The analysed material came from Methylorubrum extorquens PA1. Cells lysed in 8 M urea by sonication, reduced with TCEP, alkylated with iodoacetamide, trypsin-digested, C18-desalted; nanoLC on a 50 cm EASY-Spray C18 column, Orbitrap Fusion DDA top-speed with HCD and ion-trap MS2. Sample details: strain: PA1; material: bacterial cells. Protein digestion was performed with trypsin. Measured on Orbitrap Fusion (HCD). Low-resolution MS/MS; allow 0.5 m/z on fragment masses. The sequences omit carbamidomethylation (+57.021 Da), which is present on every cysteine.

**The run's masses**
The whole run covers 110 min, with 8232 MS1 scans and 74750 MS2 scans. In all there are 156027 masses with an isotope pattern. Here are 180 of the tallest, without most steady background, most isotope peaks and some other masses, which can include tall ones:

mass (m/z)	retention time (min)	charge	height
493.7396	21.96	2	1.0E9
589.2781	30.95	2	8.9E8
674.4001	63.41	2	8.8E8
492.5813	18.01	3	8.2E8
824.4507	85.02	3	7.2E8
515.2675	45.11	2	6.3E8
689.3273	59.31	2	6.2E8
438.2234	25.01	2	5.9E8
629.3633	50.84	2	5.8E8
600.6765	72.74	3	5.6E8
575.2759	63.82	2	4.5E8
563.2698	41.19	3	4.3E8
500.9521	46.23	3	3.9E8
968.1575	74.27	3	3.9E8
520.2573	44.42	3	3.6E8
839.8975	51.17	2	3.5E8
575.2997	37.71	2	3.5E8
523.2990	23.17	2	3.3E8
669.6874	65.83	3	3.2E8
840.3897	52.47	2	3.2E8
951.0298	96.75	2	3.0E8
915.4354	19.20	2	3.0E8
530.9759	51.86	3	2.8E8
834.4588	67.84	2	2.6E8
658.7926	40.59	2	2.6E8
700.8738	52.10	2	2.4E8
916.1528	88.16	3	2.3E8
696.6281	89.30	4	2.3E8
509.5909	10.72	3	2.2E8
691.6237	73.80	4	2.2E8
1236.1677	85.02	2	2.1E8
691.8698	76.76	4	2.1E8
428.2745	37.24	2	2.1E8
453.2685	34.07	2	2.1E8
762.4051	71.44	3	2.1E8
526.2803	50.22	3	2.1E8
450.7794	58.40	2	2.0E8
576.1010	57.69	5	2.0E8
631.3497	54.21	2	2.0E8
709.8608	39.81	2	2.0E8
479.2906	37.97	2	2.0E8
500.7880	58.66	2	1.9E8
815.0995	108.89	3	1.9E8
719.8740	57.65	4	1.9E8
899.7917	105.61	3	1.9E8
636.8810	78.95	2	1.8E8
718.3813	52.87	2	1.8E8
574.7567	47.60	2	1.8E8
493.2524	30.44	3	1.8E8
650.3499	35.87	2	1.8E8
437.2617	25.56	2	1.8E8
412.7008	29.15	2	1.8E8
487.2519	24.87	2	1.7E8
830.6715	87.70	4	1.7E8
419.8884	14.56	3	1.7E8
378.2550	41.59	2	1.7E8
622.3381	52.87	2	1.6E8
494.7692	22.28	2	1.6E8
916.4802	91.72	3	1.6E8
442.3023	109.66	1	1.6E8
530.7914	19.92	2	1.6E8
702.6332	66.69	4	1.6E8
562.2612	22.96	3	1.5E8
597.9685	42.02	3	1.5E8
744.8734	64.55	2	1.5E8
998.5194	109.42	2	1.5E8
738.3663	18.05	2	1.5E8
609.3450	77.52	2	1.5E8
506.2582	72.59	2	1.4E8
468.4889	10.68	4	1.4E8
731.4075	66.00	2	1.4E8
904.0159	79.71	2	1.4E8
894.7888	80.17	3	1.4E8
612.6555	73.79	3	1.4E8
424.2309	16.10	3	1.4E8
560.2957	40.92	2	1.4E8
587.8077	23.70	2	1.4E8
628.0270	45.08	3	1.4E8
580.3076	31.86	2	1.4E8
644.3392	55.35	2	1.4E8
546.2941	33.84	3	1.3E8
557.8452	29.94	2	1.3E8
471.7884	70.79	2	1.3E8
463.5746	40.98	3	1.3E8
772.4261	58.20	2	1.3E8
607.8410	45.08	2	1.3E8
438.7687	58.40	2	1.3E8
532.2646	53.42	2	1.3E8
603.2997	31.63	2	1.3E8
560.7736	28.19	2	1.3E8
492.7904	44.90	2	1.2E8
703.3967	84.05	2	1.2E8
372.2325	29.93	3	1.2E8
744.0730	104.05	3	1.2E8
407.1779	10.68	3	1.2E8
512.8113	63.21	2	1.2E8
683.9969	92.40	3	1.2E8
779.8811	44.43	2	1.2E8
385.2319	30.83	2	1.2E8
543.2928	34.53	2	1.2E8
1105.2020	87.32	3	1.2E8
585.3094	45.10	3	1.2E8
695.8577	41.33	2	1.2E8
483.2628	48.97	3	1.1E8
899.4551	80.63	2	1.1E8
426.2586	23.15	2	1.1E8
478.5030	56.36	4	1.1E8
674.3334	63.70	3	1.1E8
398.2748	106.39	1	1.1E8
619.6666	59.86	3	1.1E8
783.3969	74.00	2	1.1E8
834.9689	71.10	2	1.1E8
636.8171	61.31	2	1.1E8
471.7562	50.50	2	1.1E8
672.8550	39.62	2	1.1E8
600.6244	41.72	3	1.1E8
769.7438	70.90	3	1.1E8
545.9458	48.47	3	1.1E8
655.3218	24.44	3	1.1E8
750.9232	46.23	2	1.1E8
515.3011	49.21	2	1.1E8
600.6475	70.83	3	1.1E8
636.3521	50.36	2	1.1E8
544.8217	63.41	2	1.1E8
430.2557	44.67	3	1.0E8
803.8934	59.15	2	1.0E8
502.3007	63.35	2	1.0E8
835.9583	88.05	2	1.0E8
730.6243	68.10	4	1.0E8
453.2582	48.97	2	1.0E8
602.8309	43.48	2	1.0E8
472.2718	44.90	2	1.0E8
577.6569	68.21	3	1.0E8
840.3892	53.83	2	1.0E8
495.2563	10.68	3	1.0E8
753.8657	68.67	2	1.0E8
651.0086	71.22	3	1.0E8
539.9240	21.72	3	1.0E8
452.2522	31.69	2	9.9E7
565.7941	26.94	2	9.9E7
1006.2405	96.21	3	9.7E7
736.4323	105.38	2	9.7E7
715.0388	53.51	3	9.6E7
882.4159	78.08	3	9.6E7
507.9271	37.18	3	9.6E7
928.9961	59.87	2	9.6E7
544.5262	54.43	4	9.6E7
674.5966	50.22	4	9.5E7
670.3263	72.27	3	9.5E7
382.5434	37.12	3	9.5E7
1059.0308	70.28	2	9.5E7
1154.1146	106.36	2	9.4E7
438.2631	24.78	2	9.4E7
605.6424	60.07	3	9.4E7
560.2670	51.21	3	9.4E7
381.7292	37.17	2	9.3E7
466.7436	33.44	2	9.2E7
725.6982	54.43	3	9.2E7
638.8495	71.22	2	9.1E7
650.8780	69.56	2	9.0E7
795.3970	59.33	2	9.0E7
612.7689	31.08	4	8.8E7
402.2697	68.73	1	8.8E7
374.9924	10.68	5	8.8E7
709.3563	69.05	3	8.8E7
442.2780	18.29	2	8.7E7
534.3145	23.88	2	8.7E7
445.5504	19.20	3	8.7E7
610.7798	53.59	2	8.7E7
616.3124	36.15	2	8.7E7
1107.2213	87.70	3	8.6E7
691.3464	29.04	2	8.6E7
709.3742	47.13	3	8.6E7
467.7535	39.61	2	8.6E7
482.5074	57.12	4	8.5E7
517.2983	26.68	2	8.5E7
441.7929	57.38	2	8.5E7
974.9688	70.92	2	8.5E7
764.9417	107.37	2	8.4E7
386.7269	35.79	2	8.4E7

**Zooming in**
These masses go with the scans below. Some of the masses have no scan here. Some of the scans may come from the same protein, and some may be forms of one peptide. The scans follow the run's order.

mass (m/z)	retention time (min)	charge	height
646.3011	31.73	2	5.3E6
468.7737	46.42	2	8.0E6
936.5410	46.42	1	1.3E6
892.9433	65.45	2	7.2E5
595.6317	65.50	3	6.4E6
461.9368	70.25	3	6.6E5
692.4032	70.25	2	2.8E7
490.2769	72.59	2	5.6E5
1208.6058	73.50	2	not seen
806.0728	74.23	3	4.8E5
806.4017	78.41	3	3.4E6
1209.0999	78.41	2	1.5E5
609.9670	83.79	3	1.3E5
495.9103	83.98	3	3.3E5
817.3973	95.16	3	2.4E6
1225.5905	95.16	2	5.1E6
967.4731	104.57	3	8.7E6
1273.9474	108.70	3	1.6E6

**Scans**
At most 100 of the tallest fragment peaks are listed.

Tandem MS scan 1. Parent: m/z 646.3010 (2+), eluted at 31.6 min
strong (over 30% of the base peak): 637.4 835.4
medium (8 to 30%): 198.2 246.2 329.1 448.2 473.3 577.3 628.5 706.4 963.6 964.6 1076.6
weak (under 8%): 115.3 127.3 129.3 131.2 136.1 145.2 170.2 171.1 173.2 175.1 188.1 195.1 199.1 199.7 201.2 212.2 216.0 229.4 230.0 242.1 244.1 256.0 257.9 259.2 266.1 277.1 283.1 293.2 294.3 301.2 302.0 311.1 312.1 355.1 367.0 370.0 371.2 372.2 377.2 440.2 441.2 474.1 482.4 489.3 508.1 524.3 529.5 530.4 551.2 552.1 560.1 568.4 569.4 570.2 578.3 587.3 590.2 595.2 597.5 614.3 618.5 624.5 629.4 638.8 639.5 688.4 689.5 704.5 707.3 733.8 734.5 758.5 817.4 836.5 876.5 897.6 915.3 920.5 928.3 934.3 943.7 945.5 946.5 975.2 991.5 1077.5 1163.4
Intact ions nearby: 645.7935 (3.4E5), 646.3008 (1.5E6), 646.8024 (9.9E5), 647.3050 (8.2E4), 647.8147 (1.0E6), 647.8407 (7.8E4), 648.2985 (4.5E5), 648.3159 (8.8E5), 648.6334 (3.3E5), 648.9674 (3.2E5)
Peak assignments: 175.1 y_1 +R; 246.2 y_2 +A; 377.2 y_3 +M; 448.2 y_4 +A; 577.3 y_5 +E; 706.4 y_6 +E; 835.4 y_7 +E; 963.6 y_8 +Q; 482.4 y_8^2; 1076.6 y_9 +L; 216.0 b_2 +QS; 329.1 b_3 +L; 817.4 y_7-H2O; 945.5 y_8-H2O; 946.5 y_8-NH3; 473.3 y_8-H2O^2; 198.2 b_2-H2O; 311.1 b_3-H2O; 440.2 b_4-NH3; 569.4 b_5-NH3; 188.1 a_2; 301.2 a_3; 637.4 prec-H2O^2; 570.2 b_5-NH3 13C; 578.3 y_5 13C; 707.3 y_6 13C; 836.5 y_7 13C; 964.6 y_8 13C; 1077.5 y_9 13C
Possible peptides: {"QSLQEEEAMAR": "secure"}
Source protein: Uncharacterized protein (TK0001_3013, A0A2N9AQH5, Methylorubrum extorquens)

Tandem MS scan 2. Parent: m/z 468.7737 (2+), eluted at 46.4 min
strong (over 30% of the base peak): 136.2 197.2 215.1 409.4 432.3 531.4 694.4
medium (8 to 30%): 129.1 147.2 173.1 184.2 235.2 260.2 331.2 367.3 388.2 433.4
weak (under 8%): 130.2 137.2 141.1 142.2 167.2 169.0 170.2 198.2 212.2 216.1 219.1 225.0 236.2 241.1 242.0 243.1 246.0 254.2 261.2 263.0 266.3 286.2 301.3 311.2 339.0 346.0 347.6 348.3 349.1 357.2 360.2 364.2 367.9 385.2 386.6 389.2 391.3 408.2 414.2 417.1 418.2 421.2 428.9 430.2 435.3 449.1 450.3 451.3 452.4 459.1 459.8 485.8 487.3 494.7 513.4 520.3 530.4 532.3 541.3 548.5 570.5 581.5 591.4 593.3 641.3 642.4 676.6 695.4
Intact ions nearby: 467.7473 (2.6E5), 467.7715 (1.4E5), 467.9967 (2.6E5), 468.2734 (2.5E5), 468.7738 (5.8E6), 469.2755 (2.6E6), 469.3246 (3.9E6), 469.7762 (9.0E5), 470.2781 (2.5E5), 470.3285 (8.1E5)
Peak assignments: 147.2 y_1 +K; 260.2 y_2 +L; 331.2 y_3 +A; 432.3 y_4 +T; 531.4 y_5 +V; 694.4 y_6 +Y; 243.1 b_2 +EI; 129.1 y_1-H2O; 414.2 y_4-H2O; 225.0 b_2-H2O; 388.2 b_3-H2O; 215.1 a_2; 136.2 Y immonium; 433.4 y_4 13C; 532.3 y_5 13C; 695.4 y_6 13C
Possible peptides: {"EIYVTALK": "secure"}
Source protein: Uncharacterized protein (TK0001_3013, A0A2N9AQH5, Methylorubrum extorquens)

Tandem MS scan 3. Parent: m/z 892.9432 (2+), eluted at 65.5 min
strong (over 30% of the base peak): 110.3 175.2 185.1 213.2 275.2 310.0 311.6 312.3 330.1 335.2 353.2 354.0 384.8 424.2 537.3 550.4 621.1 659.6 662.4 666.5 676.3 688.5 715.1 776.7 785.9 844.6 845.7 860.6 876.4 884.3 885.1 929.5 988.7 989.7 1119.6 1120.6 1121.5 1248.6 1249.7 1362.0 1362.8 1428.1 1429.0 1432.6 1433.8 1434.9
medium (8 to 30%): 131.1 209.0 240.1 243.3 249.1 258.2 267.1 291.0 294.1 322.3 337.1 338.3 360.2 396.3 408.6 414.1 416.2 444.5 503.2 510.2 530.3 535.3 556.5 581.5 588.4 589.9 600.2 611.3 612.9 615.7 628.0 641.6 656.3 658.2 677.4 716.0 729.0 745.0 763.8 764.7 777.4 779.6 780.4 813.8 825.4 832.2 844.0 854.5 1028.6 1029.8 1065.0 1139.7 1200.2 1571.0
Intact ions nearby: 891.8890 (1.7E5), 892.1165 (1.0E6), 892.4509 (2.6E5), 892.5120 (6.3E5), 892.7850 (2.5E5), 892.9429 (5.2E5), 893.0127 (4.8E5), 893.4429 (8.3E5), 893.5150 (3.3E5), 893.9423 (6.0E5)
Peak assignments: 175.2 y_1 +R; 676.3 y_5; 860.6 y_7 +AL; 988.7 y_8 +Q; 1119.6 y_9 +M; 1248.6 y_10 +E; 1432.6 y_12 +AL; 353.2 b_3 +NTH; 424.2 b_4 +A; 537.3 b_5 +L; 530.3 y_4-H2O; 335.2 b_3-H2O; 396.3 a_4; 884.3 prec-H2O^2; 1120.6 y_9 13C; 1433.8 y_12 13C
Possible peptides: {"NTHALEMQALQIMER": "secure"}
Source protein: Uncharacterized protein (TK0001_3013, A0A2N9AQH5, Methylorubrum extorquens)

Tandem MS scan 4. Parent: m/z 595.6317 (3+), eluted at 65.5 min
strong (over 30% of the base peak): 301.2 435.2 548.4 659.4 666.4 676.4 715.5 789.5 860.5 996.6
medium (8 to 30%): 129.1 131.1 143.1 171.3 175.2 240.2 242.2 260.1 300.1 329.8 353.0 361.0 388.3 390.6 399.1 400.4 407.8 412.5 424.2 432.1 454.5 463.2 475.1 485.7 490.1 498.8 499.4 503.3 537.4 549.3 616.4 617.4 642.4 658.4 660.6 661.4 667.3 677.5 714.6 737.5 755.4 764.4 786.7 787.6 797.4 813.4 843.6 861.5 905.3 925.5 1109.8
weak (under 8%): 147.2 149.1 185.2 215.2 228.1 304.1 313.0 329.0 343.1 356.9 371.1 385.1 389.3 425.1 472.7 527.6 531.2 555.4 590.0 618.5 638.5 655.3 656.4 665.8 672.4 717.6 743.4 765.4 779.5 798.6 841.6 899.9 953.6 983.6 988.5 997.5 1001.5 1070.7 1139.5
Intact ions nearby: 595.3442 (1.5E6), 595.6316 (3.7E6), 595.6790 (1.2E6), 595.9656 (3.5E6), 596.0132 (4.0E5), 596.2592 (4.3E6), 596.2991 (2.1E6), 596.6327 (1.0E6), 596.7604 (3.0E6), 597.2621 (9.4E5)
Same neutral mass as scan 3, in a different charge state and at about the same time. Recurring here: that scan's b_4, b_5, y_1, y_5, y_7 and y_8.
Peak assignments: 175.2 y_1 +R; 304.1 y_2 +E; 435.2 y_3 +M; 548.4 y_4 +I; 676.4 y_5 +Q; 789.5 y_6 +L; 860.5 y_7 +A; 988.5 y_8 +Q; 424.2 b_4; 537.4 b_5 +L; 666.4 b_6 +E; 797.4 b_7 +M; 925.5 b_8 +Q; 463.2 b_8^2; 996.6 b_9 +A; 498.8 b_9^2; 555.4 b_10^2 +L; 658.4 y_5-H2O; 659.4 y_5-NH3; 843.6 y_7-NH3; 779.5 b_7-H2O; 454.5 b_8-H2O^2; 425.1 b_4 13C; 549.3 y_4 13C; 660.6 y_5-NH3 13C; 667.3 b_6 13C; 677.5 y_5 13C; 798.6 b_7 13C; 861.5 y_7 13C; 997.5 b_9 13C
Possible peptides: {"NTHALEMQALQIMER": "secure"}
Source protein: Uncharacterized protein (TK0001_3013, A0A2N9AQH5, Methylorubrum extorquens)

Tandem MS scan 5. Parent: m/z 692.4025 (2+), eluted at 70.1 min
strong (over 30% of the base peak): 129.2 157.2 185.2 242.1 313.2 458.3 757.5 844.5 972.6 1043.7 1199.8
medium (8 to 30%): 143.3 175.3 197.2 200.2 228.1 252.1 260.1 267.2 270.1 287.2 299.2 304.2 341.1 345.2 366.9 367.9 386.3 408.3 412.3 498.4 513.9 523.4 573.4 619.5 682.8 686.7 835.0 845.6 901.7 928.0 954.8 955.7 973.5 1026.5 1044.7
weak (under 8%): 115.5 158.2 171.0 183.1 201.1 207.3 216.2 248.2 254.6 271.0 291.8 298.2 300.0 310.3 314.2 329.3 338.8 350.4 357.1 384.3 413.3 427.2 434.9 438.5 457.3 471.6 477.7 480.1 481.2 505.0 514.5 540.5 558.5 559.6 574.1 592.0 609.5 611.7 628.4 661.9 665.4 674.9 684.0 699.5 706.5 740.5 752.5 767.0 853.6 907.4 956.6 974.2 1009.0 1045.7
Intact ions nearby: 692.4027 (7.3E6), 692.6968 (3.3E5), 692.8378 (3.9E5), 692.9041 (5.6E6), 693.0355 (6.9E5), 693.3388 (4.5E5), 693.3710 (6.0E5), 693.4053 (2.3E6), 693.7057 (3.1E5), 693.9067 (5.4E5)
Peak assignments: 175.3 y_1 +R; 345.2 y_3 +GL; 458.3 y_4 +I; 573.4 y_5 +D; 757.5 y_7 +AL; 844.5 y_8 +S; 972.6 y_9 +Q; 1043.7 y_10 +A; 1199.8 y_12 +GV; 185.2 b_2 +AI; 242.1 b_3 +G; 412.3 b_5 +VA; 740.5 y_7-NH3; 1026.5 y_10-NH3; 523.4 b_6-NH3; 609.5 b_7-H2O; 157.2 a_2; 313.2 a_4; 384.3 a_5; 413.3 b_5 13C; 845.6 y_8 13C; 973.5 y_9 13C; 1044.7 y_10 13C
Possible peptides: {"AIGVAQSALDIGLR": "secure"}
Source protein: Acyl-CoA dehydrogenase family protein (KEC54_12600, A0AAX3WN27, Methylorubrum extorquens)

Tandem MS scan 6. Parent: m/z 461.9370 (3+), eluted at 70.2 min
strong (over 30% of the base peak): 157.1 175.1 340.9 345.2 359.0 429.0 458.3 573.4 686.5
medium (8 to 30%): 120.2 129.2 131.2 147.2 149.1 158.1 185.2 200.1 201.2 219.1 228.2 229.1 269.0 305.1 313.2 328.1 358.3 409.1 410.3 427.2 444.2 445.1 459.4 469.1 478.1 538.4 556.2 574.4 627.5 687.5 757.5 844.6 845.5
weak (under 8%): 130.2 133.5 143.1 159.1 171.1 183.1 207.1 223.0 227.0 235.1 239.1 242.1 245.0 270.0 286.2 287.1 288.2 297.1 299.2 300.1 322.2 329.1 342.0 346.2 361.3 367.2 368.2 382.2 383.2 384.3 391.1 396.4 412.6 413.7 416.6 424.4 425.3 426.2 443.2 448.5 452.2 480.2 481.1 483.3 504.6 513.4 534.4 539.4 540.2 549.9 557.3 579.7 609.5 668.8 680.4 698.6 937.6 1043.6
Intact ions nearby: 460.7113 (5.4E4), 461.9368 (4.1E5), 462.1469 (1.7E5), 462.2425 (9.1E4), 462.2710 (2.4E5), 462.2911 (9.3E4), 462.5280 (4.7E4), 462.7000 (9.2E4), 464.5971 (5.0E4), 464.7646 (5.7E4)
Same neutral mass as scan 5, in a different charge state and at about the same time. The peaks in common include that scan's b_2, y_1, y_3, y_4, y_5, y_7, y_8 and y_10.
Peak assignments: 175.1 y_1 +R; 345.2 y_3 +GL; 458.3 y_4 +I; 573.4 y_5 +D; 686.5 y_6 +L; 757.5 y_7 +A; 844.6 y_8 +S; 1043.6 y_10 +AQ; 185.2 b_2 +AI; 680.4 b_8-H2O; 340.9 b_8-H2O^2; 157.1 a_2 or y_1-H2O; 459.4 y_4 13C; 574.4 y_5 13C; 687.5 y_6 13C; 845.5 y_8 13C
Possible peptides: {"AIGVAQSALDIGLR": "secure"}
Source protein: Acyl-CoA dehydrogenase family protein (KEC54_12600, A0AAX3WN27, Methylorubrum extorquens)

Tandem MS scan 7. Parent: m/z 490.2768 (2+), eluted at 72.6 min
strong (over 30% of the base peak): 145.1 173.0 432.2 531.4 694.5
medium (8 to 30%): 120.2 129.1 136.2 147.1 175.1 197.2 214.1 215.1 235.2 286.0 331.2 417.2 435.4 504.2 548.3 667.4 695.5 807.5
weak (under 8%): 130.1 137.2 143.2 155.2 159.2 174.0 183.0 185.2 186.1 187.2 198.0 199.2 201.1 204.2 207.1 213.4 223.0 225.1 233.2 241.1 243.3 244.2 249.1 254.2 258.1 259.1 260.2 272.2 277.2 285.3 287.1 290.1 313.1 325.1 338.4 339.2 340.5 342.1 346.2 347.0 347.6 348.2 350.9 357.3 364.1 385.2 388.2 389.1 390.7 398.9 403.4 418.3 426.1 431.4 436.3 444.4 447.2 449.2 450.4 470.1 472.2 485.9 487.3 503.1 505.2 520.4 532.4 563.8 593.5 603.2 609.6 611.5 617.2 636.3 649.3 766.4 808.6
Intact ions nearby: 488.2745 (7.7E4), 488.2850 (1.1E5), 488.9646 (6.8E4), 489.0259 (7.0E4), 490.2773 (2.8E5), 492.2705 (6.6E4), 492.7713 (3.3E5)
Against scan 2, this peptide measures about 43.01 Da heavier. The peaks in common include that scan's y_1, y_2, y_3, y_4, y_5 and y_6. Moved by the same mass: scan 2's b_2 to 286.0.
Peak assignments: 147.1 y_1 +K; 260.2 y_2 +L; 331.2 y_3 +A; 432.2 y_4 +T; 531.4 y_5 +V; 694.5 y_6 +Y; 807.5 y_7 +I; 173.0 b_1 +[Carbamyl]-E; 286.0 b_2 +I; 449.2 b_3 +Y; 548.3 b_4 +V; 649.3 b_5 +T; 129.1 y_1-H2O; 145.1 a_1; 258.1 a_2; 136.2 Y immonium; 532.4 y_5 13C; 695.5 y_6 13C; 808.6 y_7 13C
Possible peptides: {"[Carbamyl]-EIYVTALK": "probable"}
Source protein: Uncharacterized protein (TK0001_3013, A0A2N9AQH5, Methylorubrum extorquens)

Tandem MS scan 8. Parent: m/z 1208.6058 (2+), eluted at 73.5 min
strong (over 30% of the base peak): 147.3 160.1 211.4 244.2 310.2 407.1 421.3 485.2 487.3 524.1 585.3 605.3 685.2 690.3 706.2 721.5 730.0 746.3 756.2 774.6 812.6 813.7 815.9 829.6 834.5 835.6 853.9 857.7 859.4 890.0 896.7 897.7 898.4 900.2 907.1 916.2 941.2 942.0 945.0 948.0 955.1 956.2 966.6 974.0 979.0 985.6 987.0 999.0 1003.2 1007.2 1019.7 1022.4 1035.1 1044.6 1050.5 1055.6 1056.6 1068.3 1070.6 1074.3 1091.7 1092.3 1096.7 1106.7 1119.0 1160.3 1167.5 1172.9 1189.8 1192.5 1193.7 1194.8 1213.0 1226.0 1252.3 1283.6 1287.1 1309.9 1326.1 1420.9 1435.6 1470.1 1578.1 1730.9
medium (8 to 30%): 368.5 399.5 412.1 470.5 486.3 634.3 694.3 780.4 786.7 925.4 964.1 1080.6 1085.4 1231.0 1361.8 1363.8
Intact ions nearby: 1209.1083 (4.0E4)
Peak assignments: 147.3 y_1 +K; 310.2 y_2 +Y; 941.2 y_8; 1055.6 y_10 +GG; 1192.5 y_11 +H; 685.2 b_7; 1361.8 b_13; 1193.7 y_11 13C
Possible peptides: {"VAWAAADNALQIHGGNGFALEYK": "uncertain"}
Source protein: Acyl-CoA dehydrogenase family protein (KEC54_12600, A0AAX3WN27, Methylorubrum extorquens), if the peptide is right

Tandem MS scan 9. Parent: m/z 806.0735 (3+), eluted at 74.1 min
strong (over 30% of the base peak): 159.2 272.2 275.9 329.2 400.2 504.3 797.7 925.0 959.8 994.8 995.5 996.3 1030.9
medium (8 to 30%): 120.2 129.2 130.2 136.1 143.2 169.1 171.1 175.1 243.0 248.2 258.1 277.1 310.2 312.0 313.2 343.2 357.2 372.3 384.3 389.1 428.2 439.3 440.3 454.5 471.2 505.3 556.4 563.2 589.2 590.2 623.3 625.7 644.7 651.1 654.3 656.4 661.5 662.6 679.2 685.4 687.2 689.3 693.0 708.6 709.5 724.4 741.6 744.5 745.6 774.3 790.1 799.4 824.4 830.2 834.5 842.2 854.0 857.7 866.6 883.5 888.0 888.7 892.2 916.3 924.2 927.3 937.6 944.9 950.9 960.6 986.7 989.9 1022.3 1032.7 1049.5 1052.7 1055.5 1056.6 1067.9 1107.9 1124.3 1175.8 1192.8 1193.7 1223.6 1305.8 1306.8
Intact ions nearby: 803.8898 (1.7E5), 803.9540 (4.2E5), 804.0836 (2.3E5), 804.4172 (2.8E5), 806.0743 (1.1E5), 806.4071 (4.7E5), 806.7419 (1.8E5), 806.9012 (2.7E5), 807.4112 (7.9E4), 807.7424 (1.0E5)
Peak assignments: 310.2 y_2 +YK; 439.3 y_3 +E; 623.3 y_5 +AL; 1055.5 y_10; 1305.8 y_12 +IH; 866.6 y_16^2; 959.8 y_18^2 +AD; 994.8 y_19^2 +A; 1030.9 y_20^2 +A; 171.1 b_2 +VA; 357.2 b_3 +W; 428.2 b_4 +A; 685.4 b_7 +AAD; 799.4 b_8 +N; 556.4 b_11^2 +ALQ; 329.2 a_3; 400.2 b_8^2 or a_4; 924.2 y_17^2 or b_19-H2O^2; 120.2 F immonium; 136.1 Y immonium; 159.2 W immonium; 1056.6 y_10 13C
Possible peptides: {"VAWAAADNALQIHGGNGFALEYK": "secure"}
Source protein: Acyl-CoA dehydrogenase family protein (KEC54_12600, A0AAX3WN27, Methylorubrum extorquens)

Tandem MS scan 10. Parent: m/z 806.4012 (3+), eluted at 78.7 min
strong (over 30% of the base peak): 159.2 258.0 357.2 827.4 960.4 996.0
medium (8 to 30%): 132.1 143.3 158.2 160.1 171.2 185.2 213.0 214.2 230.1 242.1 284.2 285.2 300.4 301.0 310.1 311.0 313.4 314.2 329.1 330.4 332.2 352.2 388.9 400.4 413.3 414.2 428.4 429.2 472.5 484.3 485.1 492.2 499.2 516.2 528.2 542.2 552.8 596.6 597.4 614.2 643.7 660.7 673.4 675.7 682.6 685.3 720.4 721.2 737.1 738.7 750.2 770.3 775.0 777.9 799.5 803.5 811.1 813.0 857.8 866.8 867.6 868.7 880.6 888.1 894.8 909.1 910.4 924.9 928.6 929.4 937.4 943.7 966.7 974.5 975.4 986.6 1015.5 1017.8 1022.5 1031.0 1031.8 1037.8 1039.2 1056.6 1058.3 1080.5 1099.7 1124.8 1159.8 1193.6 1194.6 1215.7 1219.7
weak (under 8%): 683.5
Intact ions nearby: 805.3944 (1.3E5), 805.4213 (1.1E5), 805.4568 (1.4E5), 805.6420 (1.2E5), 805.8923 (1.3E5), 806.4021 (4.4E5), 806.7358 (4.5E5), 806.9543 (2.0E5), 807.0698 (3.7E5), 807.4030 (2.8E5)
Relative to scan 9, the neutral mass is about 0.98 Da heavier. The peaks in common include scan 9's b_2, b_3, b_4, b_7, b_8 and y_2.
Peak assignments: 310.1 y_2 +YK; 770.3 y_6; 827.4 y_7 +G; 1056.6 y_10 +GGN[Deamidated]; 1193.6 y_11 +H; 597.4 y_11^2; 960.4 y_18^2; 1159.8 y_22^2; 171.2 b_2 +VA; 357.2 b_3 +W; 428.4 b_4 +A; 685.3 b_7 +AAD; 799.5 b_8 +N; 738.7 b_15^2; 143.3 a_2; 159.2 W immonium; 1194.6 y_11 13C
Possible peptides: {"VAWAAADNALQIHGGN[Deamidated]GFALEYK": "probable"}
Source protein: Acyl-CoA dehydrogenase family protein (KEC54_12600, A0AAX3WN27, Methylorubrum extorquens)

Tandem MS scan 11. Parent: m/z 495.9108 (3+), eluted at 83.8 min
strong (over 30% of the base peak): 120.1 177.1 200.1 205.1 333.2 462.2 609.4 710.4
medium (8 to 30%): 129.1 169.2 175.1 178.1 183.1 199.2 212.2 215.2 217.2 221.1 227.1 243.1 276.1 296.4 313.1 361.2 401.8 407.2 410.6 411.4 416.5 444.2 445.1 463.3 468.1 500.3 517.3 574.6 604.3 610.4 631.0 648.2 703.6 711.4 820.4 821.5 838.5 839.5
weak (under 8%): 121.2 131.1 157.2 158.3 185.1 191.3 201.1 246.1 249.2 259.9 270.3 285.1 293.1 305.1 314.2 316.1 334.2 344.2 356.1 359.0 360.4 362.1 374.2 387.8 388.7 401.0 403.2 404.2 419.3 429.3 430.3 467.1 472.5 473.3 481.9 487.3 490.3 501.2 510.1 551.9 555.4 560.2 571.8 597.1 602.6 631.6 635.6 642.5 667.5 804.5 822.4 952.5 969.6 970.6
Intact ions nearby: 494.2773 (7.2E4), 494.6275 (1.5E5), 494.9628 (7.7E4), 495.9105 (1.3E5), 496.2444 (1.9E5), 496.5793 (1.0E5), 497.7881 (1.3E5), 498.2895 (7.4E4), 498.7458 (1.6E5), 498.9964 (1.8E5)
Peak assignments: 175.1 y_1 +R; 246.1 y_2 +A; 333.2 y_3 +S; 462.2 y_4 +E; 609.4 y_5 +F; 710.4 y_6 +T; 838.5 y_7 +Q; 205.1 b_2 +GF; 276.1 b_3 +A; 404.2 b_4 +Q; 517.3 b_5 +L; 648.2 b_6 +M; 388.7 b_7^2 +Q; 444.2 y_4-H2O; 820.4 y_7-H2O; 500.3 b_5-NH3; 177.1 a_2; 120.1 F immonium; 463.3 y_4 13C; 610.4 y_5 13C; 711.4 y_6 13C
Possible peptides: {"GFAQLMQTFESAR": "secure"}
Source protein: Acyl-CoA dehydrogenase family protein (KEC54_12600, A0AAX3WN27, Methylorubrum extorquens)

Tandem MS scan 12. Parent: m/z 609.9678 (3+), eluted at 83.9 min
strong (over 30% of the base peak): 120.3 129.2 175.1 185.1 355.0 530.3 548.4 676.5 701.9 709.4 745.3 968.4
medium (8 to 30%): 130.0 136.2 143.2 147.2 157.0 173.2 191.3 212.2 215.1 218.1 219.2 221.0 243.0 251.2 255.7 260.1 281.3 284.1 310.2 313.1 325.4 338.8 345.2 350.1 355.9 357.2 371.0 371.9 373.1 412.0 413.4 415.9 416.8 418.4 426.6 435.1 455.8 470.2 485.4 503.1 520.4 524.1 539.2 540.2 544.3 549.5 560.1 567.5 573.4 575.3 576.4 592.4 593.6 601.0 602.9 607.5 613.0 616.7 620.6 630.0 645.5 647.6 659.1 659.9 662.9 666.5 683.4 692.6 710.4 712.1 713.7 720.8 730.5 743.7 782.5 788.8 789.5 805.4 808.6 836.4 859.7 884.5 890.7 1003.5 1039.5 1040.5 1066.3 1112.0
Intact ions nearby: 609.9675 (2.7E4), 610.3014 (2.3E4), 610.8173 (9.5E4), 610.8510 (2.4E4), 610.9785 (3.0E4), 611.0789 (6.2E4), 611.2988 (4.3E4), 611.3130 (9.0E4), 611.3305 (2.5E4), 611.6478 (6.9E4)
Against scan 4, the neutral mass is about 43.01 Da heavier. Shared peaks include that scan's y_1, y_4, y_5 and y_6. Shifted by that mass, divided by the ion's charge: scan 4's b_6 to 709.4, b_8 to 968.4, b_9 to 1039.5, b_9^2 to 520.4.
Peak assignments: 175.1 y_1 +R; 548.4 y_4 +IME; 676.5 y_5 +Q; 789.5 y_6 +L; 709.4 b_6; 968.4 b_8 +MQ; 1039.5 b_9 +A; 520.4 b_9^2; 549.5 y_4 13C; 710.4 b_6 13C
Possible peptides: {"[Carbamyl]-NTHALEMQALQIMER": "uncertain"}
Source protein: Uncharacterized protein (TK0001_3013, A0A2N9AQH5, Methylorubrum extorquens), if the peptide is right

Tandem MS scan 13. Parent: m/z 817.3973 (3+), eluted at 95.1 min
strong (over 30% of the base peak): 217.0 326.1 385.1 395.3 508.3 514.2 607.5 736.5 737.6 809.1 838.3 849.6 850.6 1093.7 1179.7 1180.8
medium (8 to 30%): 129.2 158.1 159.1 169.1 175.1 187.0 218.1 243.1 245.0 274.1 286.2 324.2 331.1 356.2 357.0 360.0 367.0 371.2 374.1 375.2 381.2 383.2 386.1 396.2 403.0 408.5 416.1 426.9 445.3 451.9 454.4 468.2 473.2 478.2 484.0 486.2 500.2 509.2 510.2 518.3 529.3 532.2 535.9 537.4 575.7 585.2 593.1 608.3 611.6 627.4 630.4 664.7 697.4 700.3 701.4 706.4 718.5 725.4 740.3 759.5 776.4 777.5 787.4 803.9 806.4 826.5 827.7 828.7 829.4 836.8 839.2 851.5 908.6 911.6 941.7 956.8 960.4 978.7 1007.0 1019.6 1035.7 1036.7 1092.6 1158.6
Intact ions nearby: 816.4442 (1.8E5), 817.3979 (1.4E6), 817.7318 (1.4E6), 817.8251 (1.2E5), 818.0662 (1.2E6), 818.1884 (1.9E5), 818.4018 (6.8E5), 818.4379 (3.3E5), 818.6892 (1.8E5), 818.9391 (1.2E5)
Peak assignments: 175.1 y_1 +R; 395.3 y_3 +GY; 508.3 y_4 +L; 607.5 y_5 +V; 736.5 y_6 +E; 849.6 y_7 +I; 978.7 y_8 +E; 1035.7 y_9 +G; 1092.6 y_10 +G; 1179.7 y_11 +S; 838.3 y_16^2; 911.6 y_17^2 +F; 159.1 b_2 +GT; 274.1 b_3 +D; 532.2 b_5 +EE; 776.4 b_7 +PF; 1158.6 b_11; 158.1 y_1-NH3; 385.1 b_4-H2O; 514.2 b_5-H2O; 396.2 y_3 13C; 509.2 y_4 13C; 608.3 y_5 13C; 737.6 y_6 13C
Possible peptides: {"GTDEEPFPVEGLSGGEIEVLGYR": "secure"}
Source protein: Acyl-CoA dehydrogenase family protein (KEC54_12600, A0AAX3WN27, Methylorubrum extorquens)

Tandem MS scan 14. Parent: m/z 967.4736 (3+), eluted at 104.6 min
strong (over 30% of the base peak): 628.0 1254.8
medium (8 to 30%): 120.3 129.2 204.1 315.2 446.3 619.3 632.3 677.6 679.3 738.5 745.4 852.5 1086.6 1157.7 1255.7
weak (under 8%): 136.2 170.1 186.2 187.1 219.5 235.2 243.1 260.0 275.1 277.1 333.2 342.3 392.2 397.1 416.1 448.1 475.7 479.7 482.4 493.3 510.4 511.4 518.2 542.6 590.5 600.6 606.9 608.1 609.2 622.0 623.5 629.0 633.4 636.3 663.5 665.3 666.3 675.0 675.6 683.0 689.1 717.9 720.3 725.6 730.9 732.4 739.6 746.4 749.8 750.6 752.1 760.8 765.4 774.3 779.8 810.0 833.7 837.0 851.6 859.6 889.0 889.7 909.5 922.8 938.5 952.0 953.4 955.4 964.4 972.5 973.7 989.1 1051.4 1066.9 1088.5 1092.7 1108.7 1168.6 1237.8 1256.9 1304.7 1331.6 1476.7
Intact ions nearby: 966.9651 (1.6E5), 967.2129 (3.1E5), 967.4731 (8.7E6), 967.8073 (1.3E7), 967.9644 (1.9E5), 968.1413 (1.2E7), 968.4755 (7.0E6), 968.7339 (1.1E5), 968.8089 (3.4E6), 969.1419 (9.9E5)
Peak assignments: 204.1 y_2 +GK; 333.2 y_3 +E; 446.3 y_4 +I; 632.3 y_6 +GE; 745.4 y_7 +L; 972.5 y_9 +NL; 1086.6 y_10 +N; 1157.7 y_11 +A; 1254.8 y_12 +P; 628.0 y_12^2; 677.6 y_13^2 +V; 738.5 b_6; 938.5 b_8 +LS; 1476.7 b_12; 774.3 b_13^2 +A; 129.2 y_1-H2O; 186.2 y_2-H2O; 315.2 y_3-H2O; 720.3 b_6-H2O; 136.2 Y immonium; 633.4 y_6 13C; 739.6 b_6 13C; 746.4 y_7 13C; 973.7 y_9 13C; 1255.7 y_12 13C
Possible peptides: {"GMKEYELSFEDFAVPANNLLGEIEGK": "secure"}
Source protein: Acyl-CoA dehydrogenase family protein (KEC54_12600, A0AAX3WN27, Methylorubrum extorquens)

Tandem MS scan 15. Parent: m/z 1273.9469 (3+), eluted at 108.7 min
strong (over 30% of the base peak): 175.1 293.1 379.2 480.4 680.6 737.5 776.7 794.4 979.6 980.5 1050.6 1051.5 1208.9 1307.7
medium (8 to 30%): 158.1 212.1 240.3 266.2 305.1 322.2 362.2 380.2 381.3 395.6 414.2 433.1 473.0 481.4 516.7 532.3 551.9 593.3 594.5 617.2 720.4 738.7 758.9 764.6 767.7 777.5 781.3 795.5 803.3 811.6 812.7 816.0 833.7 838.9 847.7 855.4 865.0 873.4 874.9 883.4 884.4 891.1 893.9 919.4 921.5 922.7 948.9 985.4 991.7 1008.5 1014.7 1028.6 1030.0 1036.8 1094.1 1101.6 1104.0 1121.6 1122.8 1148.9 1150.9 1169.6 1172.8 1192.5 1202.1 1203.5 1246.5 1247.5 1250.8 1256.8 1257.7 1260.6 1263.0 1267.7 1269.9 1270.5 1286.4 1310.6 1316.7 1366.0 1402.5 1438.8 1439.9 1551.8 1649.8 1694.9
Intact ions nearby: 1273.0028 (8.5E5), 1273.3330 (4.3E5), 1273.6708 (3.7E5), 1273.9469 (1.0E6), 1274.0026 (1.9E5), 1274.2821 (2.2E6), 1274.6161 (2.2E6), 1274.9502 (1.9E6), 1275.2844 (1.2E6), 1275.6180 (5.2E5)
Peak assignments: 175.1 y_1 +R; 322.2 y_2 +F; 480.4 y_4 +TG; 593.3 y_5 +L; 680.6 y_6 +S; 737.5 y_7 +G; 794.4 y_8 +G; 979.6 y_10 +GQ; 1050.6 y_11 +A; 1121.6 y_12 +A; 1307.7 y_14 +GE; 919.4 b_8; 1551.8 b_13; 776.7 b_13^2; 847.7 b_15^2 +AA; 158.1 y_1-NH3; 362.2 y_3-NH3 or b_3-NH3; 379.2 b_3 or y_3; 795.5 y_8 13C; 980.5 y_10 13C; 1122.8 y_12 13C
Possible peptides: {"NTYANHAFENFEIAAYESLLTIGEAAGQGGSLTGFR": "secure"}
Source protein: Uncharacterized protein (TK0001_3013, A0A2N9AQH5, Methylorubrum extorquens)

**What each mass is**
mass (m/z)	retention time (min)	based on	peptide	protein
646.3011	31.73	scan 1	QSLQEEEAMAR	Uncharacterized protein (A0A2N9AQH5)
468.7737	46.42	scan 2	EIYVTALK	Uncharacterized protein (A0A2N9AQH5)
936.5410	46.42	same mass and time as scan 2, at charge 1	EIYVTALK	Uncharacterized protein (A0A2N9AQH5)
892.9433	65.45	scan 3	NTHALEMQALQIMER	Uncharacterized protein (A0A2N9AQH5)
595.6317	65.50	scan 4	NTHALEMQALQIMER	Uncharacterized protein (A0A2N9AQH5)
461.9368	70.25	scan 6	AIGVAQSALDIGLR	Acyl-CoA dehydrogenase family protein (A0AAX3WN27)
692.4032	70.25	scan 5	AIGVAQSALDIGLR	Acyl-CoA dehydrogenase family protein (A0AAX3WN27)
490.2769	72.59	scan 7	[Carbamyl]-EIYVTALK	Uncharacterized protein (A0A2N9AQH5)
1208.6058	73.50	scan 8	VAWAAADNALQIHGGNGFALEYK (uncertain)	Acyl-CoA dehydrogenase family protein (A0AAX3WN27), if the peptide is right
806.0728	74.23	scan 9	VAWAAADNALQIHGGNGFALEYK	Acyl-CoA dehydrogenase family protein (A0AAX3WN27)
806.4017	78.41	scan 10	VAWAAADNALQIHGGN[Deamidated]GFALEYK	Acyl-CoA dehydrogenase family protein (A0AAX3WN27)
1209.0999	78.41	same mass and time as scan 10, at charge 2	VAWAAADNALQIHGGN[Deamidated]GFALEYK	Acyl-CoA dehydrogenase family protein (A0AAX3WN27)
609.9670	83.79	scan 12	[Carbamyl]-NTHALEMQALQIMER (uncertain)	Uncharacterized protein (A0A2N9AQH5), if the peptide is right
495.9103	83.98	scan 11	GFAQLMQTFESAR	Acyl-CoA dehydrogenase family protein (A0AAX3WN27)
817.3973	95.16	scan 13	GTDEEPFPVEGLSGGEIEVLGYR	Acyl-CoA dehydrogenase family protein (A0AAX3WN27)
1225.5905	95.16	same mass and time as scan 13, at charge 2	GTDEEPFPVEGLSGGEIEVLGYR	Acyl-CoA dehydrogenase family protein (A0AAX3WN27)
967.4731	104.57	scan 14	GMKEYELSFEDFAVPANNLLGEIEGK	Acyl-CoA dehydrogenase family protein (A0AAX3WN27)
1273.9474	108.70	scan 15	NTYANHAFENFEIAAYESLLTIGEAAGQGGSLTGFR	Uncharacterized protein (A0A2N9AQH5)

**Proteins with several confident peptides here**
- Scans 1, 2, 3, 4, 7 and 15: 4 peptides of Uncharacterized protein (TK0001_3013, A0A2N9AQH5, Methylorubrum extorquens). These scans cover residues 7-29 and 98-144 of its 169 residues. Scan 12 may belong here too.
- Scans 5, 6, 9, 10, 11, 13 and 14: 5 peptides of Acyl-CoA dehydrogenase family protein (KEC54_12600, A0AAX3WN27, Methylorubrum extorquens). These scans cover residues 364-425, 432-445 and 508-530 of its 562 residues. Scan 8 may belong here too.